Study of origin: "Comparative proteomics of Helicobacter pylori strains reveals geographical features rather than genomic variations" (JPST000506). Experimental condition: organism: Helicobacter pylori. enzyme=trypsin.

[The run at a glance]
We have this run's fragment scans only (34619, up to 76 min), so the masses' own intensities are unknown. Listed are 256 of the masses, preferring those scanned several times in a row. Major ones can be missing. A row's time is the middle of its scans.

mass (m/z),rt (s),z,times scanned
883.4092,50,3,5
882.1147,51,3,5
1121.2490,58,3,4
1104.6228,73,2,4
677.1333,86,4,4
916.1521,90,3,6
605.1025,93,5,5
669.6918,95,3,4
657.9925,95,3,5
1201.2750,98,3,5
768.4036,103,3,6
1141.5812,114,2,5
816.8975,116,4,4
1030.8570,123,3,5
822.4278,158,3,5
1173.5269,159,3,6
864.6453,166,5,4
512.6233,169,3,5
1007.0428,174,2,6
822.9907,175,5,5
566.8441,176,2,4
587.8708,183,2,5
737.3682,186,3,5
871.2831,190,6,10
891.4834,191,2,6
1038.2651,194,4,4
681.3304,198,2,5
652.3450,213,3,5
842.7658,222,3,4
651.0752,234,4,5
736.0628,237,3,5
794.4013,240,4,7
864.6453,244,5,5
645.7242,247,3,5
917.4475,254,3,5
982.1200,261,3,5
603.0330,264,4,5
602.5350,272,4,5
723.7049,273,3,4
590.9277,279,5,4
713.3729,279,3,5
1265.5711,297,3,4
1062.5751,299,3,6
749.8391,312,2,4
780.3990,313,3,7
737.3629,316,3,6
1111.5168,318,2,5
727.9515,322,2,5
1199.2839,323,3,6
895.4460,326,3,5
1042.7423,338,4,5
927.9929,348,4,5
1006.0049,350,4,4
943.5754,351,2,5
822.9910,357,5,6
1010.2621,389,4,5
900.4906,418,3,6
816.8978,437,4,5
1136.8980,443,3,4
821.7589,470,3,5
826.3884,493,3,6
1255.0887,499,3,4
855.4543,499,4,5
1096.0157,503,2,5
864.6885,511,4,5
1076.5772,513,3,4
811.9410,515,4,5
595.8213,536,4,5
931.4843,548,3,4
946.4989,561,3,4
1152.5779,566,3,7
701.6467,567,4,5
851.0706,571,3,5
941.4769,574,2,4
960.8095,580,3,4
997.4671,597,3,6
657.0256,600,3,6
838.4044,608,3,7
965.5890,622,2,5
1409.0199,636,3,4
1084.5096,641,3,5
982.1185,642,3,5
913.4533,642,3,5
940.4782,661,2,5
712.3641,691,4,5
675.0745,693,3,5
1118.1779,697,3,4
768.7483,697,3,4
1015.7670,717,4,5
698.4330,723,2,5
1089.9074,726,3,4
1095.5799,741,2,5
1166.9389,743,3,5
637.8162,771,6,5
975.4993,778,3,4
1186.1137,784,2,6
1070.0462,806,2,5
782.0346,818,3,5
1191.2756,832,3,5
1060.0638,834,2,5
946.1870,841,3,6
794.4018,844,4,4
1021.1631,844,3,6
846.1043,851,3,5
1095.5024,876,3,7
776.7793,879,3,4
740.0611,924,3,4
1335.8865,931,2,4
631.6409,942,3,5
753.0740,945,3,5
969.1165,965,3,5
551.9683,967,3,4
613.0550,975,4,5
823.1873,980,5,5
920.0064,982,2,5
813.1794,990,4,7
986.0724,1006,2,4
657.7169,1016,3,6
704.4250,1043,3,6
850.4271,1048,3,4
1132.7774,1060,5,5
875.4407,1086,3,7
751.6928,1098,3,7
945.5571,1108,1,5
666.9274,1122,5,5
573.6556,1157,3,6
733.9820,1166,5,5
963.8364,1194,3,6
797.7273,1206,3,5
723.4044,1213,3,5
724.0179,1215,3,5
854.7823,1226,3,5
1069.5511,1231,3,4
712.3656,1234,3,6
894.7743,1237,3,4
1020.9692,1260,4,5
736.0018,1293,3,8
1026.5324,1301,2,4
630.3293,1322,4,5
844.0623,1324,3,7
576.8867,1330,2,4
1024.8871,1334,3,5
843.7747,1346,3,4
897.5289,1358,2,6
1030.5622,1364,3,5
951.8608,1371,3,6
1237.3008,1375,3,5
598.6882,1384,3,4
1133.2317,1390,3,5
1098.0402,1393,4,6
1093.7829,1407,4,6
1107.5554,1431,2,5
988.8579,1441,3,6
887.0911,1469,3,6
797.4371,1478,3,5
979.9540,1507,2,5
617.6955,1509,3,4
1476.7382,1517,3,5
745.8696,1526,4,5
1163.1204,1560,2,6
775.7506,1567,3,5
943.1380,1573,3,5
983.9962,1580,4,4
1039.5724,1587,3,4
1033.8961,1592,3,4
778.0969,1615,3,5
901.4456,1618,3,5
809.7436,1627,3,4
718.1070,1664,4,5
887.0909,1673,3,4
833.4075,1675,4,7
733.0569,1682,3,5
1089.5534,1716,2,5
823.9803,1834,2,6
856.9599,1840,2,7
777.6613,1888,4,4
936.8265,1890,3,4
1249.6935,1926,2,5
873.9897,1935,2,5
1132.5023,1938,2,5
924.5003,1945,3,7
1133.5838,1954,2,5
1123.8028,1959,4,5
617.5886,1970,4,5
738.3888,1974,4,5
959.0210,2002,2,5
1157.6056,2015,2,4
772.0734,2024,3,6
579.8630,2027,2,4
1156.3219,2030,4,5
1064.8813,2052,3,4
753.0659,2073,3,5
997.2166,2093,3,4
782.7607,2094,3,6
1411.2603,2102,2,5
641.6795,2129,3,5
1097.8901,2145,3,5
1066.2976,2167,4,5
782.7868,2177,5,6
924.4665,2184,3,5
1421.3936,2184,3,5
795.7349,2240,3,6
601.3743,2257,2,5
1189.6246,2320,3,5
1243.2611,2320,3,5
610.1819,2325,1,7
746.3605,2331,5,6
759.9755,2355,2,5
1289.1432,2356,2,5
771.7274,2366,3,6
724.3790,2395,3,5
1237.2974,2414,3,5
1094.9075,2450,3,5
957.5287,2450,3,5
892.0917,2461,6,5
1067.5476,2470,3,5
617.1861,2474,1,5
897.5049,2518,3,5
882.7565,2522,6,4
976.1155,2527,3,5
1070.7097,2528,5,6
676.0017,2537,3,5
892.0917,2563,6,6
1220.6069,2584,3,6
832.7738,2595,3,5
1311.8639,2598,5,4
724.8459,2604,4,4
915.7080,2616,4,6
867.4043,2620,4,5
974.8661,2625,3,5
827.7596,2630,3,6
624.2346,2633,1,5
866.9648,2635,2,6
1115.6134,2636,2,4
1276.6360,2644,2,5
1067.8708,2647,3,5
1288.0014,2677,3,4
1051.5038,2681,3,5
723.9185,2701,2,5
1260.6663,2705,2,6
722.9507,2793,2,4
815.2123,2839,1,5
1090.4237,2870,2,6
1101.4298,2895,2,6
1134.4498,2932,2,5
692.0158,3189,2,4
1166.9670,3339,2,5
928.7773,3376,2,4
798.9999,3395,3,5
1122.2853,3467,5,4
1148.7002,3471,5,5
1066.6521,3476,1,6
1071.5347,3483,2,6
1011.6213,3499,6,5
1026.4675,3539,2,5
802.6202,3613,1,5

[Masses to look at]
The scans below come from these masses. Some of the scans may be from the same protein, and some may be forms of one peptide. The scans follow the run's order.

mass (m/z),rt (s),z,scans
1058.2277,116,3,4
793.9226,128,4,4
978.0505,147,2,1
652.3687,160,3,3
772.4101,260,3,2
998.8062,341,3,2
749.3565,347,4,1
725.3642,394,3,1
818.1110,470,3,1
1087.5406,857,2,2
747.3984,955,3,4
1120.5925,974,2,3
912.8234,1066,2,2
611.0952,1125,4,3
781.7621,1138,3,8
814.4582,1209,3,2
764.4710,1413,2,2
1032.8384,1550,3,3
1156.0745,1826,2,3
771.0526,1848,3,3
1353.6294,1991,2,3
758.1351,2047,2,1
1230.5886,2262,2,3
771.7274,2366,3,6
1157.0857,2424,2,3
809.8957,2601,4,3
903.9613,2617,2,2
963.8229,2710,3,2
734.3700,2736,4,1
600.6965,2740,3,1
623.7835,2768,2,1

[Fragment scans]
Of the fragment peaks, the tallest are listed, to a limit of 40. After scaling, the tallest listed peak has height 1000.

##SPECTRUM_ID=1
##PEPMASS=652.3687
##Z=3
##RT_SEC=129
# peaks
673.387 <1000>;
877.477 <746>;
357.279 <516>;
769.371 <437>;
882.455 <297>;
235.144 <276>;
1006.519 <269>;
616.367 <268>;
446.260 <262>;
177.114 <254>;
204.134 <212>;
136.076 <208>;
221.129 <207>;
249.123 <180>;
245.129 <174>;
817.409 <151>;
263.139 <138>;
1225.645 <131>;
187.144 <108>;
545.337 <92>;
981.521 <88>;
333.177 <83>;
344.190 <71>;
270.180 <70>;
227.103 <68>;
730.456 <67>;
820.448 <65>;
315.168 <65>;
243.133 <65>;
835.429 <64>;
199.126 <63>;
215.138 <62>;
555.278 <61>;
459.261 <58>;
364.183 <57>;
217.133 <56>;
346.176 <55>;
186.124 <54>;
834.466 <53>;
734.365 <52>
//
Matched peaks: [(769.371, "y7"), (882.455, "y8"), (221.129, "a2"), (249.123, "b2"), (1225.645, "y11"), (981.521, "y9"), (270.180, "internal IVG"), (730.456, "b7")]
Best candidate: TFIVGLVPFVIGSETTFK
Est. probability: 90%
From: Hydrogenase biosynthesis protein HydD (hydD, A0A0J8H6N2)

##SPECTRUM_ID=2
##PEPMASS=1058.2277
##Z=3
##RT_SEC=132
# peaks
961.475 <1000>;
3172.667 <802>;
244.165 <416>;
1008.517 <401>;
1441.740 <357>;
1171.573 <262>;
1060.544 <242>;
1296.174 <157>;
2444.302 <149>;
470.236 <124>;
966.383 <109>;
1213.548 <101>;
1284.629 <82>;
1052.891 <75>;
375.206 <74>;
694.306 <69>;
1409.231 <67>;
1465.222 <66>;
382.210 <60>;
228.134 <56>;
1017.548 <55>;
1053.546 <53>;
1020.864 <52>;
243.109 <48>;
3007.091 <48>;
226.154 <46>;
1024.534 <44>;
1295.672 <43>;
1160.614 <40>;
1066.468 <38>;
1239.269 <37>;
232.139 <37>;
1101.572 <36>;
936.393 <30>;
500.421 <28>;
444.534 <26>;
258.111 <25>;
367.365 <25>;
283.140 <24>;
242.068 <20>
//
Matched peaks: [(3172.667, "p"), (244.165, "y2"), (1008.517, "y9"), (1171.573, "y10"), (470.236, "b4"), (375.206, "y3"), (1409.231, "y24++"), (228.134, "b2"), (226.154, "y2-H2O"), (1295.672, "y22++"), (1101.572, "y19++")]
Best candidate: INQNLFLQGLRDKYNALYGQFSTLMPK
Est. probability: 90%
From: Uncharacterized protein (CV728_00380, A0A0B2EVQ1)

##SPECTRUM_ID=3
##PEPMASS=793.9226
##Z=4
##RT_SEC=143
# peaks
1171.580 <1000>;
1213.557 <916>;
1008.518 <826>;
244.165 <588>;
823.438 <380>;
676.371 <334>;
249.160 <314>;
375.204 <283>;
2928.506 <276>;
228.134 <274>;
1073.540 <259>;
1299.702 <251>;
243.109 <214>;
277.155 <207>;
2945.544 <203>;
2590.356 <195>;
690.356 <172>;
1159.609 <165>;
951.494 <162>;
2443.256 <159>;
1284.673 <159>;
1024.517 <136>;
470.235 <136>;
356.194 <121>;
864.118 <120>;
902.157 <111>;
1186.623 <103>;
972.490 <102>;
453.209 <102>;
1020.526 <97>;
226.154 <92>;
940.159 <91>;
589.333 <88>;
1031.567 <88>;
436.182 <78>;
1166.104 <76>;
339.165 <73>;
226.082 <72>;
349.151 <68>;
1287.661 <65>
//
Same neutral mass as scan 2, in a different charge state and at about the same time. Recurring here: scan 2's b2, b4, y2, y3, y9 and y10.
Matched peaks: [(1171.580, "y10"), (1008.518, "y9"), (244.165, "y2"), (823.438, "y7"), (676.371, "y6"), (249.160, "internal LY-CO"), (375.204, "y3"), (2928.506, "y25-NH3"), (228.134, "b2"), (243.109, "internal NQ"), (277.155, "internal LY"), (2945.544, "y25"), (2590.356, "y22"), (951.494, "y8"), (2443.256, "y21"), (1284.673, "y11"), (470.235, "b4"), (356.194, "b3"), (864.118, "y22+++"), (453.209, "b4-NH3"), (1020.526, "y26+++"), (226.154, "y2-H2O"), (589.333, "y5"), (339.165, "b3-NH3"), (349.151, "internal YNA")]
Best candidate: INQNLFLQGLRDKYNALYGQFSTLMPK
Est. probability: 99%
From: Uncharacterized protein (CV728_00380, A0A0B2EVQ1)

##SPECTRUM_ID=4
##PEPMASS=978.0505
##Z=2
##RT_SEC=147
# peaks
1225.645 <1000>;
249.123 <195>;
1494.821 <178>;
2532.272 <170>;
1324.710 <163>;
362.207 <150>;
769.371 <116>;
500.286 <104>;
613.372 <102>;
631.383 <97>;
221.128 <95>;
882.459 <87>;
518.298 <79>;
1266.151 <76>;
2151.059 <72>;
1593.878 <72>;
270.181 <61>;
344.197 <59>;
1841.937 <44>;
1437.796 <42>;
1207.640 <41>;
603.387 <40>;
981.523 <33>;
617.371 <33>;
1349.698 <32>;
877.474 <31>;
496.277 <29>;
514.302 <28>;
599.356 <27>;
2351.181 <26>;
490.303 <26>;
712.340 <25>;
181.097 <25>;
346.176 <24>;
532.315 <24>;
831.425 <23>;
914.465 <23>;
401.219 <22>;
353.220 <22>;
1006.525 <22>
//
Same neutral mass as scan 1, in a different charge state and at about the same time. The peaks in common include that scan's b2, y7, y8, y9 and y11.
Matched peaks: [(1225.645, "y11"), (249.123, "b2"), (1494.821, "y14"), (1324.710, "y12"), (362.207, "b3"), (769.371, "y7"), (500.286, "b5-H2O"), (613.372, "b6-H2O"), (631.383, "b6"), (221.128, "a2"), (882.459, "y8"), (518.298, "b5"), (1593.878, "y15"), (270.181, "internal IVG"), (344.197, "b3-H2O"), (1437.796, "y13"), (1207.640, "y11-H2O"), (603.387, "a6"), (981.523, "y9"), (496.277, "y4"), (514.302, "internal PFVIG"), (490.303, "a5")]
Best candidate: TFIVGLVPFVIGSETTFK
Est. probability: 99%
From: Hydrogenase biosynthesis protein HydD (hydD, A0A0J8H6N2)

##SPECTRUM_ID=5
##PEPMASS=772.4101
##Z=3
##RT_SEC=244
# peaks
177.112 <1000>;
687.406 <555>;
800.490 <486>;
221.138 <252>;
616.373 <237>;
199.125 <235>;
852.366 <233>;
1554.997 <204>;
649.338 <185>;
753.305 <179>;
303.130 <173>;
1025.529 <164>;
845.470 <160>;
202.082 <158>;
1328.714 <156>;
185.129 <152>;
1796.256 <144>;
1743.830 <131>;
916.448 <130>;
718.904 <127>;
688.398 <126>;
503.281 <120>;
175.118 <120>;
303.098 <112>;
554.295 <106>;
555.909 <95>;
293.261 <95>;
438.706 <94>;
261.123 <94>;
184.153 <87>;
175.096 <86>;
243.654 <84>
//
Matched peaks: [(687.406, "y6"), (800.490, "y7"), (616.373, "y5"), (303.130, "b3"), (202.082, "b2"), (1328.714, "y12"), (503.281, "y4")]
Best candidate: SNTPYPTLLDDNALLALLQDK
Est. probability: 90%
From: a variant or close relative of 3-octaprenyl-4-hydroxybenzoate carboxy-lyase (AA973_04685, A0A1A9HBF1)

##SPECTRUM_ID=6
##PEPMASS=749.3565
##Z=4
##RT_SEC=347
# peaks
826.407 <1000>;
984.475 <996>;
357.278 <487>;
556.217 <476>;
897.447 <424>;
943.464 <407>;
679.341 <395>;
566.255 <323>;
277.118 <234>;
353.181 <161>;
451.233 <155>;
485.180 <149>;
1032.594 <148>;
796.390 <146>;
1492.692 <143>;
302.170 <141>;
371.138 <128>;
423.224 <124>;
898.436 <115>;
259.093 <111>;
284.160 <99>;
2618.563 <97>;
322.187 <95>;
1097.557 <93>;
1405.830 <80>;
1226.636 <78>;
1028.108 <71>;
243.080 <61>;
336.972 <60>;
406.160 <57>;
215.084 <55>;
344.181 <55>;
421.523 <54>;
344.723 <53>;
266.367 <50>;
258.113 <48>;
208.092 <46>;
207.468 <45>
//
Matched peaks: [(826.407, "y6"), (984.475, "y8"), (897.447, "y7"), (679.341, "y5"), (566.255, "y4"), (277.118, "internal EF"), (451.233, "y3"), (1492.692, "b14"), (302.170, "b3"), (259.093, "internal EE"), (284.160, "b3-H2O"), (322.187, "y2"), (1097.557, "y9"), (406.160, "internal EFE")]
Best candidate: STIIVGHPEENEGEFEELSAFLDEFR
Est. probability: 90%
From: Ribosomal protein uS12 methylthiotransferase RimO (rimO, A0A4Y4WVT5)

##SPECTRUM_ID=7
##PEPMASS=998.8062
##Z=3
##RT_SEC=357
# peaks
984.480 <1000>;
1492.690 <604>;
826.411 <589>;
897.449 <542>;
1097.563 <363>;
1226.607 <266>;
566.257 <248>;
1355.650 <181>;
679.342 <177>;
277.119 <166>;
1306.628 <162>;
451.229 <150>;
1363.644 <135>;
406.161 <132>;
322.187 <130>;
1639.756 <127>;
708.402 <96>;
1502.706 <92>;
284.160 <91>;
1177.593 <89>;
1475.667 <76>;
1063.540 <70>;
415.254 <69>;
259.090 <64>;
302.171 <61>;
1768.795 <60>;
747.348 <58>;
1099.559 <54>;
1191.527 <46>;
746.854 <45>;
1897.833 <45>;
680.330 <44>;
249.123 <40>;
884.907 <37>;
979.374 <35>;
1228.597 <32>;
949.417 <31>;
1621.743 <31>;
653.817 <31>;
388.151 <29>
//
The same neutral mass as scan 6, at another charge and at about the same time. Recurring here: that scan's y2, y3, y4, y5, y6, y7, y8 and y9.
Matched peaks: [(984.480, "y8"), (1492.690, "b14"), (826.411, "y6"), (897.449, "y7"), (1097.563, "y9"), (1226.607, "y10"), (566.257, "y4"), (1355.650, "y11"), (679.342, "y5"), (277.119, "internal EF"), (1306.628, "b12"), (451.229, "y3"), (1363.644, "b13"), (406.161, "internal EFE"), (322.187, "y2"), (1639.756, "b15"), (708.402, "b7"), (1502.706, "y12"), (284.160, "b3-H2O"), (1177.593, "b11"), (1475.667, "b14-NH3"), (1063.540, "b10"), (415.254, "b4"), (259.090, "internal EE"), (302.171, "b3"), (1768.795, "b16"), (746.854, "b14++"), (1897.833, "b17"), (249.123, "internal EF-CO"), (884.907, "b16++"), (949.417, "b17++"), (1621.743, "b15-H2O"), (653.817, "b12++"), (388.151, "internal EFE-H2O")]
Best candidate: STIIVGHPEENEGEFEELSAFLDEFR
Est. probability: 99%
From: Ribosomal protein uS12 methylthiotransferase RimO (rimO, A0A4Y4WVT5)

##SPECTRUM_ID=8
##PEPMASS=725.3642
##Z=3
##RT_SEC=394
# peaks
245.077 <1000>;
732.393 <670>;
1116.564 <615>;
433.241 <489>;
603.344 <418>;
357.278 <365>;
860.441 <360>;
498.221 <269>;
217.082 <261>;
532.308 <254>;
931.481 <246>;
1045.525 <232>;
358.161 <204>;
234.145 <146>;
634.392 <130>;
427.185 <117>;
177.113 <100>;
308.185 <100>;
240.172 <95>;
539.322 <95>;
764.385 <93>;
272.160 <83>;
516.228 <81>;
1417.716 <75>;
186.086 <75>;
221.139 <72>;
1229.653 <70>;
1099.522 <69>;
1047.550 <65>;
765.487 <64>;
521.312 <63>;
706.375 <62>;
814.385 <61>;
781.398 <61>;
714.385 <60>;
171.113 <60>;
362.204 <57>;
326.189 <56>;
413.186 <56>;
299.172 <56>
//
Matched peaks: [(245.077, "b2"), (732.393, "y7"), (1116.564, "y11"), (433.241, "y4"), (603.344, "y6"), (860.441, "y8"), (498.221, "b5-H2O"), (217.082, "a2"), (532.308, "y5"), (931.481, "y9"), (1045.525, "y10"), (358.161, "b3"), (234.145, "y2"), (427.185, "b4-H2O"), (764.385, "y15-H2O++"), (272.160, "internal ISA"), (516.228, "b5"), (1417.716, "y14"), (186.086, "internal QG"), (1229.653, "y12"), (1099.522, "y11-NH3"), (814.385, "b8"), (714.385, "y7-H2O"), (171.113, "internal AV"), (362.204, "y3"), (299.172, "internal IQG")]
Best candidate: DEISAIQGMIANAQEAVAQSK
Est. probability: 99%
From: a variant or close relative of Adhesin-binding fucosylated histo-blood group antigen (babB, Q7WV78)

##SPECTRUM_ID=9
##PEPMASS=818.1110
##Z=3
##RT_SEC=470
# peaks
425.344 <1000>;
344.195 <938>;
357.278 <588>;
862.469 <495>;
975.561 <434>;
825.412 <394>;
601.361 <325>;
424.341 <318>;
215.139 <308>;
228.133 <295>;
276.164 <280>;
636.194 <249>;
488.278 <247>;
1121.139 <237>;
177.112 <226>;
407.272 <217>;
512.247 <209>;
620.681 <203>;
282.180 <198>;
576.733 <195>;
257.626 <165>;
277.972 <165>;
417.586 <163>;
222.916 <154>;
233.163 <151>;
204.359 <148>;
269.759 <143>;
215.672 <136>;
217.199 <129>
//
Matched peaks: [(344.195, "b3-H2O"), (862.469, "y7"), (975.561, "y8"), (601.361, "y5"), (215.139, "b2"), (488.278, "y4")]
Best candidate: LTFITLTPM(ox)LDSQLNFLNNLK
Est. probability: 45%
Alternative assignments: ITFITLTPM(ox)LDSQLNFLNNLK, probability 45%
From: Uracil-DNA glycosylase (HGK51_03190, A0ABD7CF24)

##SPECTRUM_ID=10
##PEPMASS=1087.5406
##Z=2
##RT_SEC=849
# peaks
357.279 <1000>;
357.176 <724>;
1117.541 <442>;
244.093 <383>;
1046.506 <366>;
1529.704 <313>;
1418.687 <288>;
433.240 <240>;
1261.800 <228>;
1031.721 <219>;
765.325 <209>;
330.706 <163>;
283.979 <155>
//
Matched peaks: [(357.176, "b3"), (1117.541, "y11"), (244.093, "b2"), (1046.506, "y10"), (1529.704, "y15-NH3"), (1418.687, "y14"), (433.240, "y4")]
Best candidate: NEISAIQGMIAN(deam)AQEAVAQSK
Est. probability: 60%
Alternative assignments: NEISAIQGMIANAQ(deam)EAVAQSK, probability 25%
From: a variant or close relative of Adhesin-binding fucosylated histo-blood group antigen (babB, Q7WV78), if the peptide is right

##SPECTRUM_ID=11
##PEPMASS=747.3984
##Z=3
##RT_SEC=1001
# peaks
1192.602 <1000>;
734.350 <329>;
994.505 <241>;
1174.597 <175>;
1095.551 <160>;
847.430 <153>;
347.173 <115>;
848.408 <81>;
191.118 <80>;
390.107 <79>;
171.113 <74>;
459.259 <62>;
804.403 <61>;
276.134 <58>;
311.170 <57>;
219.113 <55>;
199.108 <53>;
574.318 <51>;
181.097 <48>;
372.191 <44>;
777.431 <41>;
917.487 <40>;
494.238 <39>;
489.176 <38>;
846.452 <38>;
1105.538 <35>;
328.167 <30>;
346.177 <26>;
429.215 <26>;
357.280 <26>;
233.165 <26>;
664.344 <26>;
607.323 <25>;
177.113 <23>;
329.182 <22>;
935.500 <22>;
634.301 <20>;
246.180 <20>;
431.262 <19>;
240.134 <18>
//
Matched peaks: [(1192.602, "y10"), (734.350, "y6"), (994.505, "y8"), (1174.597, "y10-H2O"), (1095.551, "y9"), (847.430, "y7"), (347.173, "b3"), (191.118, "a2"), (390.107, "internal C(cam)ND"), (171.113, "internal LG"), (459.259, "internal LPTF"), (276.134, "internal FQ"), (219.113, "b2"), (199.108, "internal PT"), (574.318, "y5"), (181.097, "internal PT-H2O"), (777.431, "b7"), (917.487, "b9-H2O"), (494.238, "b4"), (489.176, "internal C(cam)NDV"), (846.452, "b8-H2O"), (328.167, "internal PTF-H2O"), (346.177, "internal PTF"), (664.344, "b6"), (607.323, "b5"), (329.182, "internal GLSA"), (935.500, "b9"), (246.180, "y2"), (431.262, "internal FLGL")]
Best candidate: AFQFLGLSALPTFIC(cam)NDVVK
Est. probability: 99%
From: NAD(P)H-dependent oxidoreductase (F7218_07480, A0A5M8VN75)

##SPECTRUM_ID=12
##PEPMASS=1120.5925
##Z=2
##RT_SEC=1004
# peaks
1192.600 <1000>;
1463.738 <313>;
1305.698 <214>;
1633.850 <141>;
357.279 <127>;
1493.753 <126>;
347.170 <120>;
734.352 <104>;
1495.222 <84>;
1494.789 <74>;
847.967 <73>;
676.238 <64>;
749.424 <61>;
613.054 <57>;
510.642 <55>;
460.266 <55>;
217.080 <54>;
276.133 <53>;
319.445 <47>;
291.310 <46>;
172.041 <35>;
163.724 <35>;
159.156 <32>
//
Same neutral mass as scan 11, in a different charge state and at about the same time. Shared peaks include scan 11's b3, y6 and y10.
Matched peaks: [(1192.600, "y10"), (1463.738, "y13"), (1305.698, "y11"), (1633.850, "y15"), (347.170, "b3"), (734.352, "y6"), (276.133, "internal FQ")]
Best candidate: AFQFLGLSALPTFIC(cam)NDVVK
Est. probability: 90%
From: NAD(P)H-dependent oxidoreductase (F7218_07480, A0A5M8VN75)

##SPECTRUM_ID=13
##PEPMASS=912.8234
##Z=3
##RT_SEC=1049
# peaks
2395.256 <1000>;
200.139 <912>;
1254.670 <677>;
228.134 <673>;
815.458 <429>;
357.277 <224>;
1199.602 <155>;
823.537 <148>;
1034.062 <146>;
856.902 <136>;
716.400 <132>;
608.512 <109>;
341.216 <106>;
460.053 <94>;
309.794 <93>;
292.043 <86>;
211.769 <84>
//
Matched peaks: [(2395.256, "y21"), (200.139, "a2"), (1254.670, "y22++"), (228.134, "b2"), (341.216, "b3")]
Best candidate: QVLNALNTLSKHPIWQSNQESVTK isolated at M+1
Est. probability: 30%
From: Restriction endonuclease (BB413_01575, A0A2A6XFU4), if the peptide is right

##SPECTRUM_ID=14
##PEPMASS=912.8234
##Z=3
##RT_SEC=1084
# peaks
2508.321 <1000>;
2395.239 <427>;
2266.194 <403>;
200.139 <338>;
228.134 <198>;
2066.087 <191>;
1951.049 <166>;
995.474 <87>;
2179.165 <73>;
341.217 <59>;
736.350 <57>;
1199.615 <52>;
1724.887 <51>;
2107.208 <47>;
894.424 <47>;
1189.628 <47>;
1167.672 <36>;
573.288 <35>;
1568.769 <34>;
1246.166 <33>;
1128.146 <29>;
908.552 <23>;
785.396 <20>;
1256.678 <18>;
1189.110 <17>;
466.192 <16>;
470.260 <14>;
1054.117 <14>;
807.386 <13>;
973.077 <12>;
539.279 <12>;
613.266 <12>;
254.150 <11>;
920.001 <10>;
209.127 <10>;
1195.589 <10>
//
Matched peaks: nothing assigned
Best candidate: unidentified

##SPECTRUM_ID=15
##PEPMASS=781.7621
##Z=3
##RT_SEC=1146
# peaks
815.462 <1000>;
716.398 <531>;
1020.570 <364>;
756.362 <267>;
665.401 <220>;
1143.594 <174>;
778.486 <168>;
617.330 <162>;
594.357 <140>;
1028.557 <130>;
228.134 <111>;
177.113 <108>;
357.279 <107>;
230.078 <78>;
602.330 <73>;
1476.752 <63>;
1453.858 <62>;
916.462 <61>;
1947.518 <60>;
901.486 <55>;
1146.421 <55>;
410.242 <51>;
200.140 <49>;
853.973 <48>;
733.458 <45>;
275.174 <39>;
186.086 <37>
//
Matched peaks: nothing assigned
Best candidate: unassigned

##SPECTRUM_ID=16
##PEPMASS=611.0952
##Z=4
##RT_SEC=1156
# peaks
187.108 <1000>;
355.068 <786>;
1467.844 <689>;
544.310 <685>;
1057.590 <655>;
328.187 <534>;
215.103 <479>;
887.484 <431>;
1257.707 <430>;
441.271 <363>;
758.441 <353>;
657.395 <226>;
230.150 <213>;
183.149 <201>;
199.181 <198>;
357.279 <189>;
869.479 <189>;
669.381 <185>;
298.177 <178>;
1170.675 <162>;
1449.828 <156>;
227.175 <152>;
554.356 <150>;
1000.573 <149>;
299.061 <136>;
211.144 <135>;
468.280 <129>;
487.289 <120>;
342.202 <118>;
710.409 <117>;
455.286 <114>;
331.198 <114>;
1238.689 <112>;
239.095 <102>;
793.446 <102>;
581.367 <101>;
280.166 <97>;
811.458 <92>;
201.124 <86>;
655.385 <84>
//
Matched peaks: nothing assigned
Best candidate: no reliable match

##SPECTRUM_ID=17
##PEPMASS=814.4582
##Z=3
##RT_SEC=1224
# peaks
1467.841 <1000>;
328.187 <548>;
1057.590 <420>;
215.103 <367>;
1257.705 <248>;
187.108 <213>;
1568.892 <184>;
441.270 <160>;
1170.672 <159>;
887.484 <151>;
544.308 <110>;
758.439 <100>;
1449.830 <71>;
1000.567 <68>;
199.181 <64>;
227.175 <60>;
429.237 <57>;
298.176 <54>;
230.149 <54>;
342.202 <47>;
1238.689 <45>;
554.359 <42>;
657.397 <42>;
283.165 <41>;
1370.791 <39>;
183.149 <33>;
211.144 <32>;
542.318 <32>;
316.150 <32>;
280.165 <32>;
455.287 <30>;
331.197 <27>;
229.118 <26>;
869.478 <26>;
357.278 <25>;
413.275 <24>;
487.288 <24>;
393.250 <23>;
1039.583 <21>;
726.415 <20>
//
Matched peaks: [(1257.705, "y13"), (1238.689, "b12"), (1370.791, "y14"), (229.118, "b2")]
Best candidate: IDRLNQIASGLGGVGQAAGFPLKR isolated at M+3
Est. probability: 50%
Alternative assignments: IDRLN(deam)QIASGLGGVGQAAGFPLKR isolated at M+2, probability 5%
From: CagA protein (cagA, E0WIT3), if the peptide is right

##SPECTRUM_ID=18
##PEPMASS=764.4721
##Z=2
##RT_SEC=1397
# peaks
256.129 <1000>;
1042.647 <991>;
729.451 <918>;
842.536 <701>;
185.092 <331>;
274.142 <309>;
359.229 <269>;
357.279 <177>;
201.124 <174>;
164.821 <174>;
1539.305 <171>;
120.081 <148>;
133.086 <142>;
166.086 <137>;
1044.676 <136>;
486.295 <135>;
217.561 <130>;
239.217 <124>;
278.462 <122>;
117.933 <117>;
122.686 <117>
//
Matched peaks: [(256.129, "b3-H2O"), (1042.647, "y10"), (729.451, "y7"), (842.536, "y8"), (185.092, "b2-H2O"), (274.142, "b3"), (201.124, "internal SL"), (486.295, "b5")]
Best candidate: TTALVSLIGAIDLLK
Est. probability: 90%
From: Amino acid ABC transporter permease (RGC63_01610, A0AAW9KR38)

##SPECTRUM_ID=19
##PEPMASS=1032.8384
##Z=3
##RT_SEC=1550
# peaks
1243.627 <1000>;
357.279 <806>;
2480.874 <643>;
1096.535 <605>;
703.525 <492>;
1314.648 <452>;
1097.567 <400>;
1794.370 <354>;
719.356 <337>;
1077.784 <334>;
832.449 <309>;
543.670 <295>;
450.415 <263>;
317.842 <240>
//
Matched peaks: [(1243.627, "y10"), (1096.535, "y9"), (1314.648, "y11"), (719.356, "y6"), (832.449, "y7")]
Best candidate: SIAYGIAQSC(cam)FNQGATLAFTYLNESLEK
Est. probability: 60%
From: Enoyl-[acyl-carrier-protein] reductase [NADH] FabI (fabI, O24990), if the peptide is right

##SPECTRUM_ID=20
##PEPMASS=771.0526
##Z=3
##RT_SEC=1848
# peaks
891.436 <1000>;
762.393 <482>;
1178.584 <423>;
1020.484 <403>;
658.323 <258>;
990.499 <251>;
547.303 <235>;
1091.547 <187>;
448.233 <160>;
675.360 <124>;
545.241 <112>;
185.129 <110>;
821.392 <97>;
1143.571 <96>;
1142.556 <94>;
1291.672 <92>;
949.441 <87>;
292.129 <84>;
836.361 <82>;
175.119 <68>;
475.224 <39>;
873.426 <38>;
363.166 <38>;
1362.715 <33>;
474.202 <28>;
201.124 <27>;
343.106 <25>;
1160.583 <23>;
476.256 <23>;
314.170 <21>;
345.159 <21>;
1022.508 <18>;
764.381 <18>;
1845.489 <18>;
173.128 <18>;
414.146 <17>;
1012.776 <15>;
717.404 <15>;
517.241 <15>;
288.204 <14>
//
Matched peaks: [(891.436, "y7"), (762.393, "y6"), (1178.584, "y10"), (1020.484, "b9"), (658.323, "b6"), (990.499, "y8"), (547.303, "y4"), (1091.547, "y9"), (448.233, "y3"), (675.360, "y5"), (545.241, "b5"), (185.129, "b2"), (821.392, "b7"), (1291.672, "y11"), (949.441, "b8"), (292.129, "internal YQ"), (175.119, "y1"), (873.426, "y7-H2O"), (363.166, "internal YQA"), (1362.715, "y12"), (474.202, "b4"), (201.124, "internal IS"), (1160.583, "y10-H2O"), (314.170, "b3"), (345.159, "internal C(cam)AI"), (173.128, "internal IS-CO"), (517.241, "a5"), (288.204, "y2")]
Best candidate: AIEC(cam)AIYQAISTVESQVC(cam)LR
Est. probability: 99%
From: a variant or close relative of Phosphate acyltransferase (plsX, O24993)

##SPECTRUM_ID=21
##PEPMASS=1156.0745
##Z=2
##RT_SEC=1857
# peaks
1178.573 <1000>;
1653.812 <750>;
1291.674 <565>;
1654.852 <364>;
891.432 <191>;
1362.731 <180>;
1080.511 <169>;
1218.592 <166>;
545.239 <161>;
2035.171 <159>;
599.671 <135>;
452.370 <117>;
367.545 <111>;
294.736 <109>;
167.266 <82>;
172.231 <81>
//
Same neutral mass as scan 20, in a different charge state and at about the same time. The peaks in common include scan 20's b5, y7, y10, y11 and y12.
Matched peaks: [(1178.573, "y10"), (1653.812, "y14"), (1291.674, "y11"), (891.432, "y7"), (1362.731, "y12"), (545.239, "b5")]
Best candidate: AIEC(cam)AIYQAISTVESQVC(cam)LR
Est. probability: 90%
From: a variant or close relative of Phosphate acyltransferase (plsX, O24993)

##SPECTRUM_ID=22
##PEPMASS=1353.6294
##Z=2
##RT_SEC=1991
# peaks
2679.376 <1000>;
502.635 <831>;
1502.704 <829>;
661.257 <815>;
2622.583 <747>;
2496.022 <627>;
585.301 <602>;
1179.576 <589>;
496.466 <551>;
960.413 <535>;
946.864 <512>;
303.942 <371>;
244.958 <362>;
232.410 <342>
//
Matched peaks: [(1502.704, "y14"), (661.257, "b5"), (960.413, "b8")]
Best candidate: (ac)-MTQEELDALMNGGDLENLEALETK
Est. probability: 60%
From: a variant or close relative of Chemotaxis protein (HG562_00790, A0AAE7PHN8), if the peptide is right

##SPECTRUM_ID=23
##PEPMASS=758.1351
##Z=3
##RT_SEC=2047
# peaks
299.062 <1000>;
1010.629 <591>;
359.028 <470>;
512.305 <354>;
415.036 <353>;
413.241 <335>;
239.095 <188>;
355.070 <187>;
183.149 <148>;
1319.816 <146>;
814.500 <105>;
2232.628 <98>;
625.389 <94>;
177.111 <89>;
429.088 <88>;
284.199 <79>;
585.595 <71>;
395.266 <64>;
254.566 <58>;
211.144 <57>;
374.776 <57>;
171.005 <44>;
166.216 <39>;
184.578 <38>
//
Matched peaks: [(1010.629, "y9"), (512.305, "b4"), (413.241, "b3"), (1319.816, "y12"), (814.500, "y7"), (625.389, "b5"), (284.199, "b2"), (395.266, "internal VPVV")]
Best candidate: (cam)-IIEVLQISPIVPVVVIENIK
Est. probability: 40%
From: 2-dehydro-3-deoxy-phosphogluconate aldolase (HK440_06120, A0AAE7AS54), if the peptide is right

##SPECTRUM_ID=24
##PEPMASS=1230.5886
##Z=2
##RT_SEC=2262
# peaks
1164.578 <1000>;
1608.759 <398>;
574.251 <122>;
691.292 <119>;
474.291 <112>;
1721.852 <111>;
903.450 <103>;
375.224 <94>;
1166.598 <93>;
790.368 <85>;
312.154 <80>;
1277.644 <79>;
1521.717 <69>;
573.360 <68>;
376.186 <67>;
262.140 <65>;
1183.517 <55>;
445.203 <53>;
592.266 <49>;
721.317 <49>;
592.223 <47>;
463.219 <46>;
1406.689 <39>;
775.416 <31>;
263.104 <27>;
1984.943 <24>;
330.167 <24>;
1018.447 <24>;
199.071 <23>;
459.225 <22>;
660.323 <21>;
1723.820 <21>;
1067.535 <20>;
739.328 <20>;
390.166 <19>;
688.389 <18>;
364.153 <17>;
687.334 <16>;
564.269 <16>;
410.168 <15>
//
Matched peaks: [(1164.578, "y10"), (1608.759, "y14"), (574.251, "b5-H2O"), (691.292, "internal PYESDV"), (474.291, "y4"), (1721.852, "y15"), (375.224, "y3"), (312.154, "b3-H2O"), (1277.644, "y11"), (1521.717, "y13"), (573.360, "y5"), (376.186, "internal LFD"), (262.140, "y2"), (1183.517, "b10"), (592.266, "b5"), (721.317, "b6-H2O"), (592.223, "internal PYESD"), (463.219, "internal SLFD"), (1406.689, "y12"), (775.416, "y7"), (263.104, "internal FD"), (330.167, "b3"), (199.071, "b2-H2O"), (459.225, "b4-H2O"), (1067.535, "y9"), (739.328, "b6"), (390.166, "internal PYE"), (688.389, "y6"), (564.269, "a5"), (410.168, "internal FDF")]
Best candidate: ESLFDFLSDEIPYESDVVIDK
Est. probability: 99%
From: GTPase Era (era, A0AB37UY75)

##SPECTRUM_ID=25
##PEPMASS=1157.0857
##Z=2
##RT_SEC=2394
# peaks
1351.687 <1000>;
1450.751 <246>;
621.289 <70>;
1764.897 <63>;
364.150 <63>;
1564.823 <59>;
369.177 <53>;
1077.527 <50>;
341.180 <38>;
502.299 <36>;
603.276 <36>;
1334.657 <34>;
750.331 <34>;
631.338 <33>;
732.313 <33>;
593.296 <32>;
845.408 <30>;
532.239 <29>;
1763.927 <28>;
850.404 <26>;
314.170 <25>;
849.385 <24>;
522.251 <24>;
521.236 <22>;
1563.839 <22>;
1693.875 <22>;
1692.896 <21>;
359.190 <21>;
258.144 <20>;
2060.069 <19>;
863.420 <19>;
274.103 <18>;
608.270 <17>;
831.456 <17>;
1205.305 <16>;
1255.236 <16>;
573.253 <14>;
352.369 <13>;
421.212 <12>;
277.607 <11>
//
Matched peaks: [(1351.687, "y11"), (1450.751, "y12"), (621.289, "b6"), (364.150, "internal YAE"), (369.177, "b4-H2O"), (502.299, "y4"), (603.276, "b6-H2O"), (1334.657, "y11-NH3"), (750.331, "b7"), (631.338, "y5"), (732.313, "b7-H2O"), (593.296, "a6"), (845.408, "b8-H2O"), (532.239, "b5-H2O"), (1763.927, "y15"), (314.170, "internal AEI"), (521.236, "internal PFFE"), (1563.839, "y13"), (1692.896, "y14"), (258.144, "y2-NH3"), (863.420, "b8"), (274.103, "b3"), (608.270, "internal PFFES"), (831.456, "y7")]
Best candidate: ESGIYAEIVPFFESIENIQK
Est. probability: 90%
From: GMP synthase [glutamine-hydrolyzing] (guaA, A0AAE7TR21)

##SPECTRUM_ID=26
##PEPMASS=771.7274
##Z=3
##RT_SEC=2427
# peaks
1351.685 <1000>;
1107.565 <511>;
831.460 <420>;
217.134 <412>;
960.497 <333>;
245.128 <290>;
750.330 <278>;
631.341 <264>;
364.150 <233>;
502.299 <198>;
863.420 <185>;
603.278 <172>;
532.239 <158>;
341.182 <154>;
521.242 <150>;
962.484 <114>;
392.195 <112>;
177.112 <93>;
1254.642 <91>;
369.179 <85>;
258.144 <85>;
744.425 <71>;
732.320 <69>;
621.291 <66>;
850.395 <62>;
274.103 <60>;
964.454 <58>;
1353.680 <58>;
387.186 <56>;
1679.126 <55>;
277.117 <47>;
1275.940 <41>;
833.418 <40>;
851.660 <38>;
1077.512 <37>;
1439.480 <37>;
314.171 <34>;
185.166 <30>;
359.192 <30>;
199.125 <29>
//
The same neutral mass as scan 25, at another charge. Shared peaks include that scan's b3, b6, b7, b8, y4, y5, y7 and y11.
Matched peaks: [(1351.685, "y11"), (1107.565, "y9"), (831.460, "y7"), (217.134, "internal PF-CO"), (960.497, "y8"), (245.128, "internal PF"), (750.330, "b7"), (631.341, "y5"), (364.150, "internal YAE"), (502.299, "y4"), (863.420, "b8"), (603.278, "b6-H2O"), (532.239, "b5-H2O"), (521.242, "internal PFFE"), (962.484, "b9"), (392.195, "internal PFF"), (1254.642, "y10"), (369.179, "b4-H2O"), (258.144, "y2-NH3"), (744.425, "y6"), (732.320, "b7-H2O"), (621.291, "b6"), (274.103, "b3"), (1353.680, "b12"), (387.186, "b4"), (277.117, "internal FE"), (314.171, "internal AEI"), (359.192, "a4")]
Best candidate: ESGIYAEIVPFFESIENIQK
Est. probability: 99%
From: GMP synthase [glutamine-hydrolyzing] (guaA, A0AAE7TR21)

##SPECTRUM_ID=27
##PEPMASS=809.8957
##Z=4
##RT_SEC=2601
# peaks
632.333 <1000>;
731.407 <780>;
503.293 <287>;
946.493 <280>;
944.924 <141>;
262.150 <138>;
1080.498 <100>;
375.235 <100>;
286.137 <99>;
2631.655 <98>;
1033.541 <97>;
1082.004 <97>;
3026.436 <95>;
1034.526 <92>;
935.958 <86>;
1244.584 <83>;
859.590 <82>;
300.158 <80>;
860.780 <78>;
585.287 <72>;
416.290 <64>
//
Matched peaks: [(632.333, "y5"), (731.407, "y6"), (503.293, "y4"), (262.150, "y2"), (375.235, "y3"), (286.137, "internal IGD")]
Best candidate: EAIGDLFSQ(deam)ITESAHTEEELSSKVEQLSR isolated at M+2
Est. probability: 40%
Alternative assignments: EAIGDLFSQITESAHTEEELSSKVEQLSR isolated at M+3, probability 15%
From: a variant or close relative of Methyl-accepting chemotaxis protein TlpB (tlpB, A0A7K1NYX8), if the peptide is right

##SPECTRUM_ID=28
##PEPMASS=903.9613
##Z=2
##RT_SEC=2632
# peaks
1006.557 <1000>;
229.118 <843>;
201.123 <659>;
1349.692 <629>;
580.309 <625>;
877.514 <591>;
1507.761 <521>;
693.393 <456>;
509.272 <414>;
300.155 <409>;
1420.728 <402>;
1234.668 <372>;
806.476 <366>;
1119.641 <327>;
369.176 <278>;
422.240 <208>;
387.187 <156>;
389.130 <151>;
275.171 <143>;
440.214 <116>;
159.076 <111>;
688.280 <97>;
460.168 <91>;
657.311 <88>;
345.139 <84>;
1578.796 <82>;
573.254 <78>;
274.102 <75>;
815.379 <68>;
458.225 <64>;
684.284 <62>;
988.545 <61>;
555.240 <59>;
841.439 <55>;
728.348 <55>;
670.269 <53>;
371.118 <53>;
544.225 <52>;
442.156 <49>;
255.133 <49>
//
Matched peaks: [(1006.557, "y10"), (229.118, "b2"), (201.123, "a2"), (1349.692, "y13"), (580.309, "y6"), (877.514, "y9"), (1507.761, "y15"), (693.393, "y7"), (509.272, "y5"), (300.155, "b3"), (1420.728, "y14"), (1234.668, "y12"), (806.476, "y8"), (1119.641, "y11"), (369.176, "b4-H2O"), (422.240, "y4"), (387.187, "b4"), (389.130, "internal SADD"), (275.171, "y3"), (440.214, "b5-H2O"), (159.076, "internal AS"), (688.280, "b7"), (345.139, "internal ASAD"), (1578.796, "y16"), (573.254, "b6"), (274.102, "internal SAD"), (458.225, "b5"), (988.545, "y10-H2O"), (555.240, "b6-H2O"), (670.269, "b7-H2O")]
Best candidate: DLASADDIEALIASFGAK
Est. probability: 99%
From: Chemotaxis protein (HG562_00790, A0AAE7PHN8)

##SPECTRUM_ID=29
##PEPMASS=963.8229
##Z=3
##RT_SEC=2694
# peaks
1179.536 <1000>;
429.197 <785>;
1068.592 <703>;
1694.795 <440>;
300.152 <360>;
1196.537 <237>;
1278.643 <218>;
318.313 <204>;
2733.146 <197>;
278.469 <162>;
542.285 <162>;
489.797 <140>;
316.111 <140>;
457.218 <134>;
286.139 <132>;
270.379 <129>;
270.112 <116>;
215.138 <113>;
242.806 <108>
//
Matched peaks: [(1179.536, "y9"), (429.197, "b4"), (1694.795, "y14"), (300.152, "b3"), (542.285, "b5"), (316.111, "internal GEE"), (286.139, "internal DVA")]
Best candidate: LGEEIALALDVASSELVDENFNYHLK
Est. probability: 60%
From: Enolase (eno, P48285), if the peptide is right

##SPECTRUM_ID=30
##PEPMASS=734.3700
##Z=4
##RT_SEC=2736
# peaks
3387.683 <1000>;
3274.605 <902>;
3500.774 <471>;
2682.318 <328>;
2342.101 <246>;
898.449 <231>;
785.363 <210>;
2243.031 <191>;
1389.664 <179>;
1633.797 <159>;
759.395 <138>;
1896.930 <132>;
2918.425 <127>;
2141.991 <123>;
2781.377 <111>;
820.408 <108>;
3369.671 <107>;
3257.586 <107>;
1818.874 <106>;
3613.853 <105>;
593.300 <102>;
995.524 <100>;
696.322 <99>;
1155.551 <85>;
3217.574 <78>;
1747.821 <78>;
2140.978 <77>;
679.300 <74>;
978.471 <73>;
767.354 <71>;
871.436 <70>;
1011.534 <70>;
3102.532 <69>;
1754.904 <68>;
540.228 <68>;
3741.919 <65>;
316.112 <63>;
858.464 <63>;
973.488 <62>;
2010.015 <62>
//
Matched peaks: [(759.395, "b14-H2O++"), (1896.930, "b17"), (679.300, "y7"), (2010.015, "b18")]
Best candidate: IDKPAAEPDRVVDEVFDLFVAMGASDK
Est. probability: 60%
From: Large ribosomal subunit assembly factor BipA (bipA, O25225), if the peptide is right

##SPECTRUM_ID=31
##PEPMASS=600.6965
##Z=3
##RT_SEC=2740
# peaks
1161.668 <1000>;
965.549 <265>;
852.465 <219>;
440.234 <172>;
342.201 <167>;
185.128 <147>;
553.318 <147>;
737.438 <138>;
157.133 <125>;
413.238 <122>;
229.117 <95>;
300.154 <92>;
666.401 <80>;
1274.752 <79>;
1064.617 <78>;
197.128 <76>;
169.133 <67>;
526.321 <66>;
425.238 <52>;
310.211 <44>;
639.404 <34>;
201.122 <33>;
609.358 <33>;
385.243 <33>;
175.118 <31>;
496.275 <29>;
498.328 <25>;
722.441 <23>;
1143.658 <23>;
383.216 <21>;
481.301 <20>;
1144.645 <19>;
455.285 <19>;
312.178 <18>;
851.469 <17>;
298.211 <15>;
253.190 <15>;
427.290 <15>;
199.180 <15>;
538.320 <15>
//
Matched peaks: [(1161.668, "y11"), (965.549, "y9"), (852.465, "y8"), (440.234, "y4"), (342.201, "internal LDL"), (185.128, "b2"), (553.318, "y5"), (737.438, "y7"), (157.133, "a2"), (413.238, "b4"), (229.117, "internal LD"), (300.154, "internal ALD"), (666.401, "y6"), (1274.752, "y12"), (1064.617, "y10"), (197.128, "internal PV"), (169.133, "internal PV-CO"), (526.321, "b5"), (425.238, "internal PVID"), (310.211, "internal LPV"), (639.404, "b6"), (201.122, "internal LD-CO"), (609.358, "internal PVIDAL"), (385.243, "a4"), (175.118, "y1"), (496.275, "internal PVIDA"), (498.328, "a5"), (1143.658, "y11-H2O"), (383.216, "y3"), (1144.645, "y11-NH3"), (455.285, "internal LDLL"), (312.178, "y2"), (298.211, "b3")]
Best candidate: IALDLLPVIDALLGAHR
Est. probability: 99%
From: Protein GrpE (grpE, A0AAE7DTC8)

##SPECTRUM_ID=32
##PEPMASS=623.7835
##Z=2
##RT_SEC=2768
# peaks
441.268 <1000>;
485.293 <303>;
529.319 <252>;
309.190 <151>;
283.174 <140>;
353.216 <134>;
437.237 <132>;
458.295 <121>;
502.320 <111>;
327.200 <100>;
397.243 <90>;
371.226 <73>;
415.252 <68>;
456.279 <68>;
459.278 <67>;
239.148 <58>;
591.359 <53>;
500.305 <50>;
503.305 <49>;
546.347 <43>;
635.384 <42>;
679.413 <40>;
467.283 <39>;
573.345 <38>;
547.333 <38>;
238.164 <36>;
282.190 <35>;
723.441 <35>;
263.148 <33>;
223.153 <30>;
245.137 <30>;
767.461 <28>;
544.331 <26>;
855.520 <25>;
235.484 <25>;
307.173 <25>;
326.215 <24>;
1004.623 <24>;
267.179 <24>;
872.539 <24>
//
Matched peaks: nothing assigned
Best candidate: unidentified

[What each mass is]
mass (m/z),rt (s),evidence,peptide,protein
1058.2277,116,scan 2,INQNLFLQGLRDKYNALYGQFSTLMPK,Uncharacterized protein (A0A0B2EVQ1)
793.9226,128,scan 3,INQNLFLQGLRDKYNALYGQFSTLMPK,Uncharacterized protein (A0A0B2EVQ1)
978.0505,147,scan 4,TFIVGLVPFVIGSETTFK,hydD
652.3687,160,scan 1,TFIVGLVPFVIGSETTFK,hydD
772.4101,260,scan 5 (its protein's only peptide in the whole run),SNTPYPTLLDDNALLALLQDK,a variant or close relative of 3-octaprenyl-4-hydroxybenzoate carboxy-lyase (A0A1A9HBF1) (rests on one peptide)
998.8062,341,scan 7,STIIVGHPEENEGEFEELSAFLDEFR,rimO
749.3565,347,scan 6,STIIVGHPEENEGEFEELSAFLDEFR,rimO
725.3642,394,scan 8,DEISAIQGMIANAQEAVAQSK,a variant or close relative of babB
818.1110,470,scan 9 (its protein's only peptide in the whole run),LTFITLTPM(ox)LDSQLNFLNNLK (I or L uncertain),Uracil-DNA glycosylase (A0ABD7CF24) (rests on one peptide)
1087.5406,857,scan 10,NEISAIQGMIAN(deam)AQEAVAQSK (uncertain),"a variant or close relative of babB, if the peptide is right"
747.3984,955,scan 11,AFQFLGLSALPTFIC(cam)NDVVK,NAD(P)H-dependent oxidoreductase (A0A5M8VN75)
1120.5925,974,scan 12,AFQFLGLSALPTFIC(cam)NDVVK,NAD(P)H-dependent oxidoreductase (A0A5M8VN75)
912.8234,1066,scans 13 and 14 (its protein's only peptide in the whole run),QVLNALNTLSKHPIWQSNQESVTK isolated at M+1 (only a guess),"Restriction endonuclease (A0A2A6XFU4), if the peptide is right (rests on one peptide)"
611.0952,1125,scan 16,unlabelled,-
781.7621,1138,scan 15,unlabelled,-
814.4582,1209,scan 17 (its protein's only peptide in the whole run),IDRLNQIASGLGGVGQAAGFPLKR isolated at M+3 (uncertain),"cagA, if the peptide is right (rests on one peptide)"
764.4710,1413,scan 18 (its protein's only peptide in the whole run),TTALVSLIGAIDLLK,Amino acid ABC transporter permease (A0AAW9KR38) (rests on one peptide)
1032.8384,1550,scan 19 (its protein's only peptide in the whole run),SIAYGIAQSC(cam)FNQGATLAFTYLNESLEK (uncertain),"fabI, if the peptide is right (rests on one peptide)"
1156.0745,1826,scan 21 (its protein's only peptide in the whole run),AIEC(cam)AIYQAISTVESQVC(cam)LR,a variant or close relative of plsX (rests on one peptide)
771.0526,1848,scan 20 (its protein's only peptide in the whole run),AIEC(cam)AIYQAISTVESQVC(cam)LR,a variant or close relative of plsX (rests on one peptide)
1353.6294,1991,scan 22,(ac)-MTQEELDALMNGGDLENLEALETK (uncertain),"a variant or close relative of Chemotaxis protein (A0AAE7PHN8), if the peptide is right"
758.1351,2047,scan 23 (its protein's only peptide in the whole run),(cam)-IIEVLQISPIVPVVVIENIK (only a guess),"2-dehydro-3-deoxy-phosphogluconate aldolase (A0AAE7AS54), if the peptide is right (rests on one peptide)"
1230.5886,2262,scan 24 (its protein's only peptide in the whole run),ESLFDFLSDEIPYESDVVIDK,era (rests on one peptide)
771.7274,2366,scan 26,ESGIYAEIVPFFESIENIQK,guaA
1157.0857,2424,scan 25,ESGIYAEIVPFFESIENIQK,guaA
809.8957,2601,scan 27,EAIGDLFSQ(deam)ITESAHTEEELSSKVEQLSR isolated at M+2 (only a guess),"a variant or close relative of tlpB, if the peptide is right"
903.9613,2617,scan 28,DLASADDIEALIASFGAK,Chemotaxis protein (A0AAE7PHN8)
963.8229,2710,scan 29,LGEEIALALDVASSELVDENFNYHLK (uncertain),"eno, if the peptide is right"
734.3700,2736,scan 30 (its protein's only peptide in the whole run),IDKPAAEPDRVVDEVFDLFVAMGASDK (uncertain),"bipA, if the peptide is right (rests on one peptide)"
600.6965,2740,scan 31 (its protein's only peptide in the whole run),IALDLLPVIDALLGAHR,grpE (rests on one peptide)
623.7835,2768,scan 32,unlabelled,-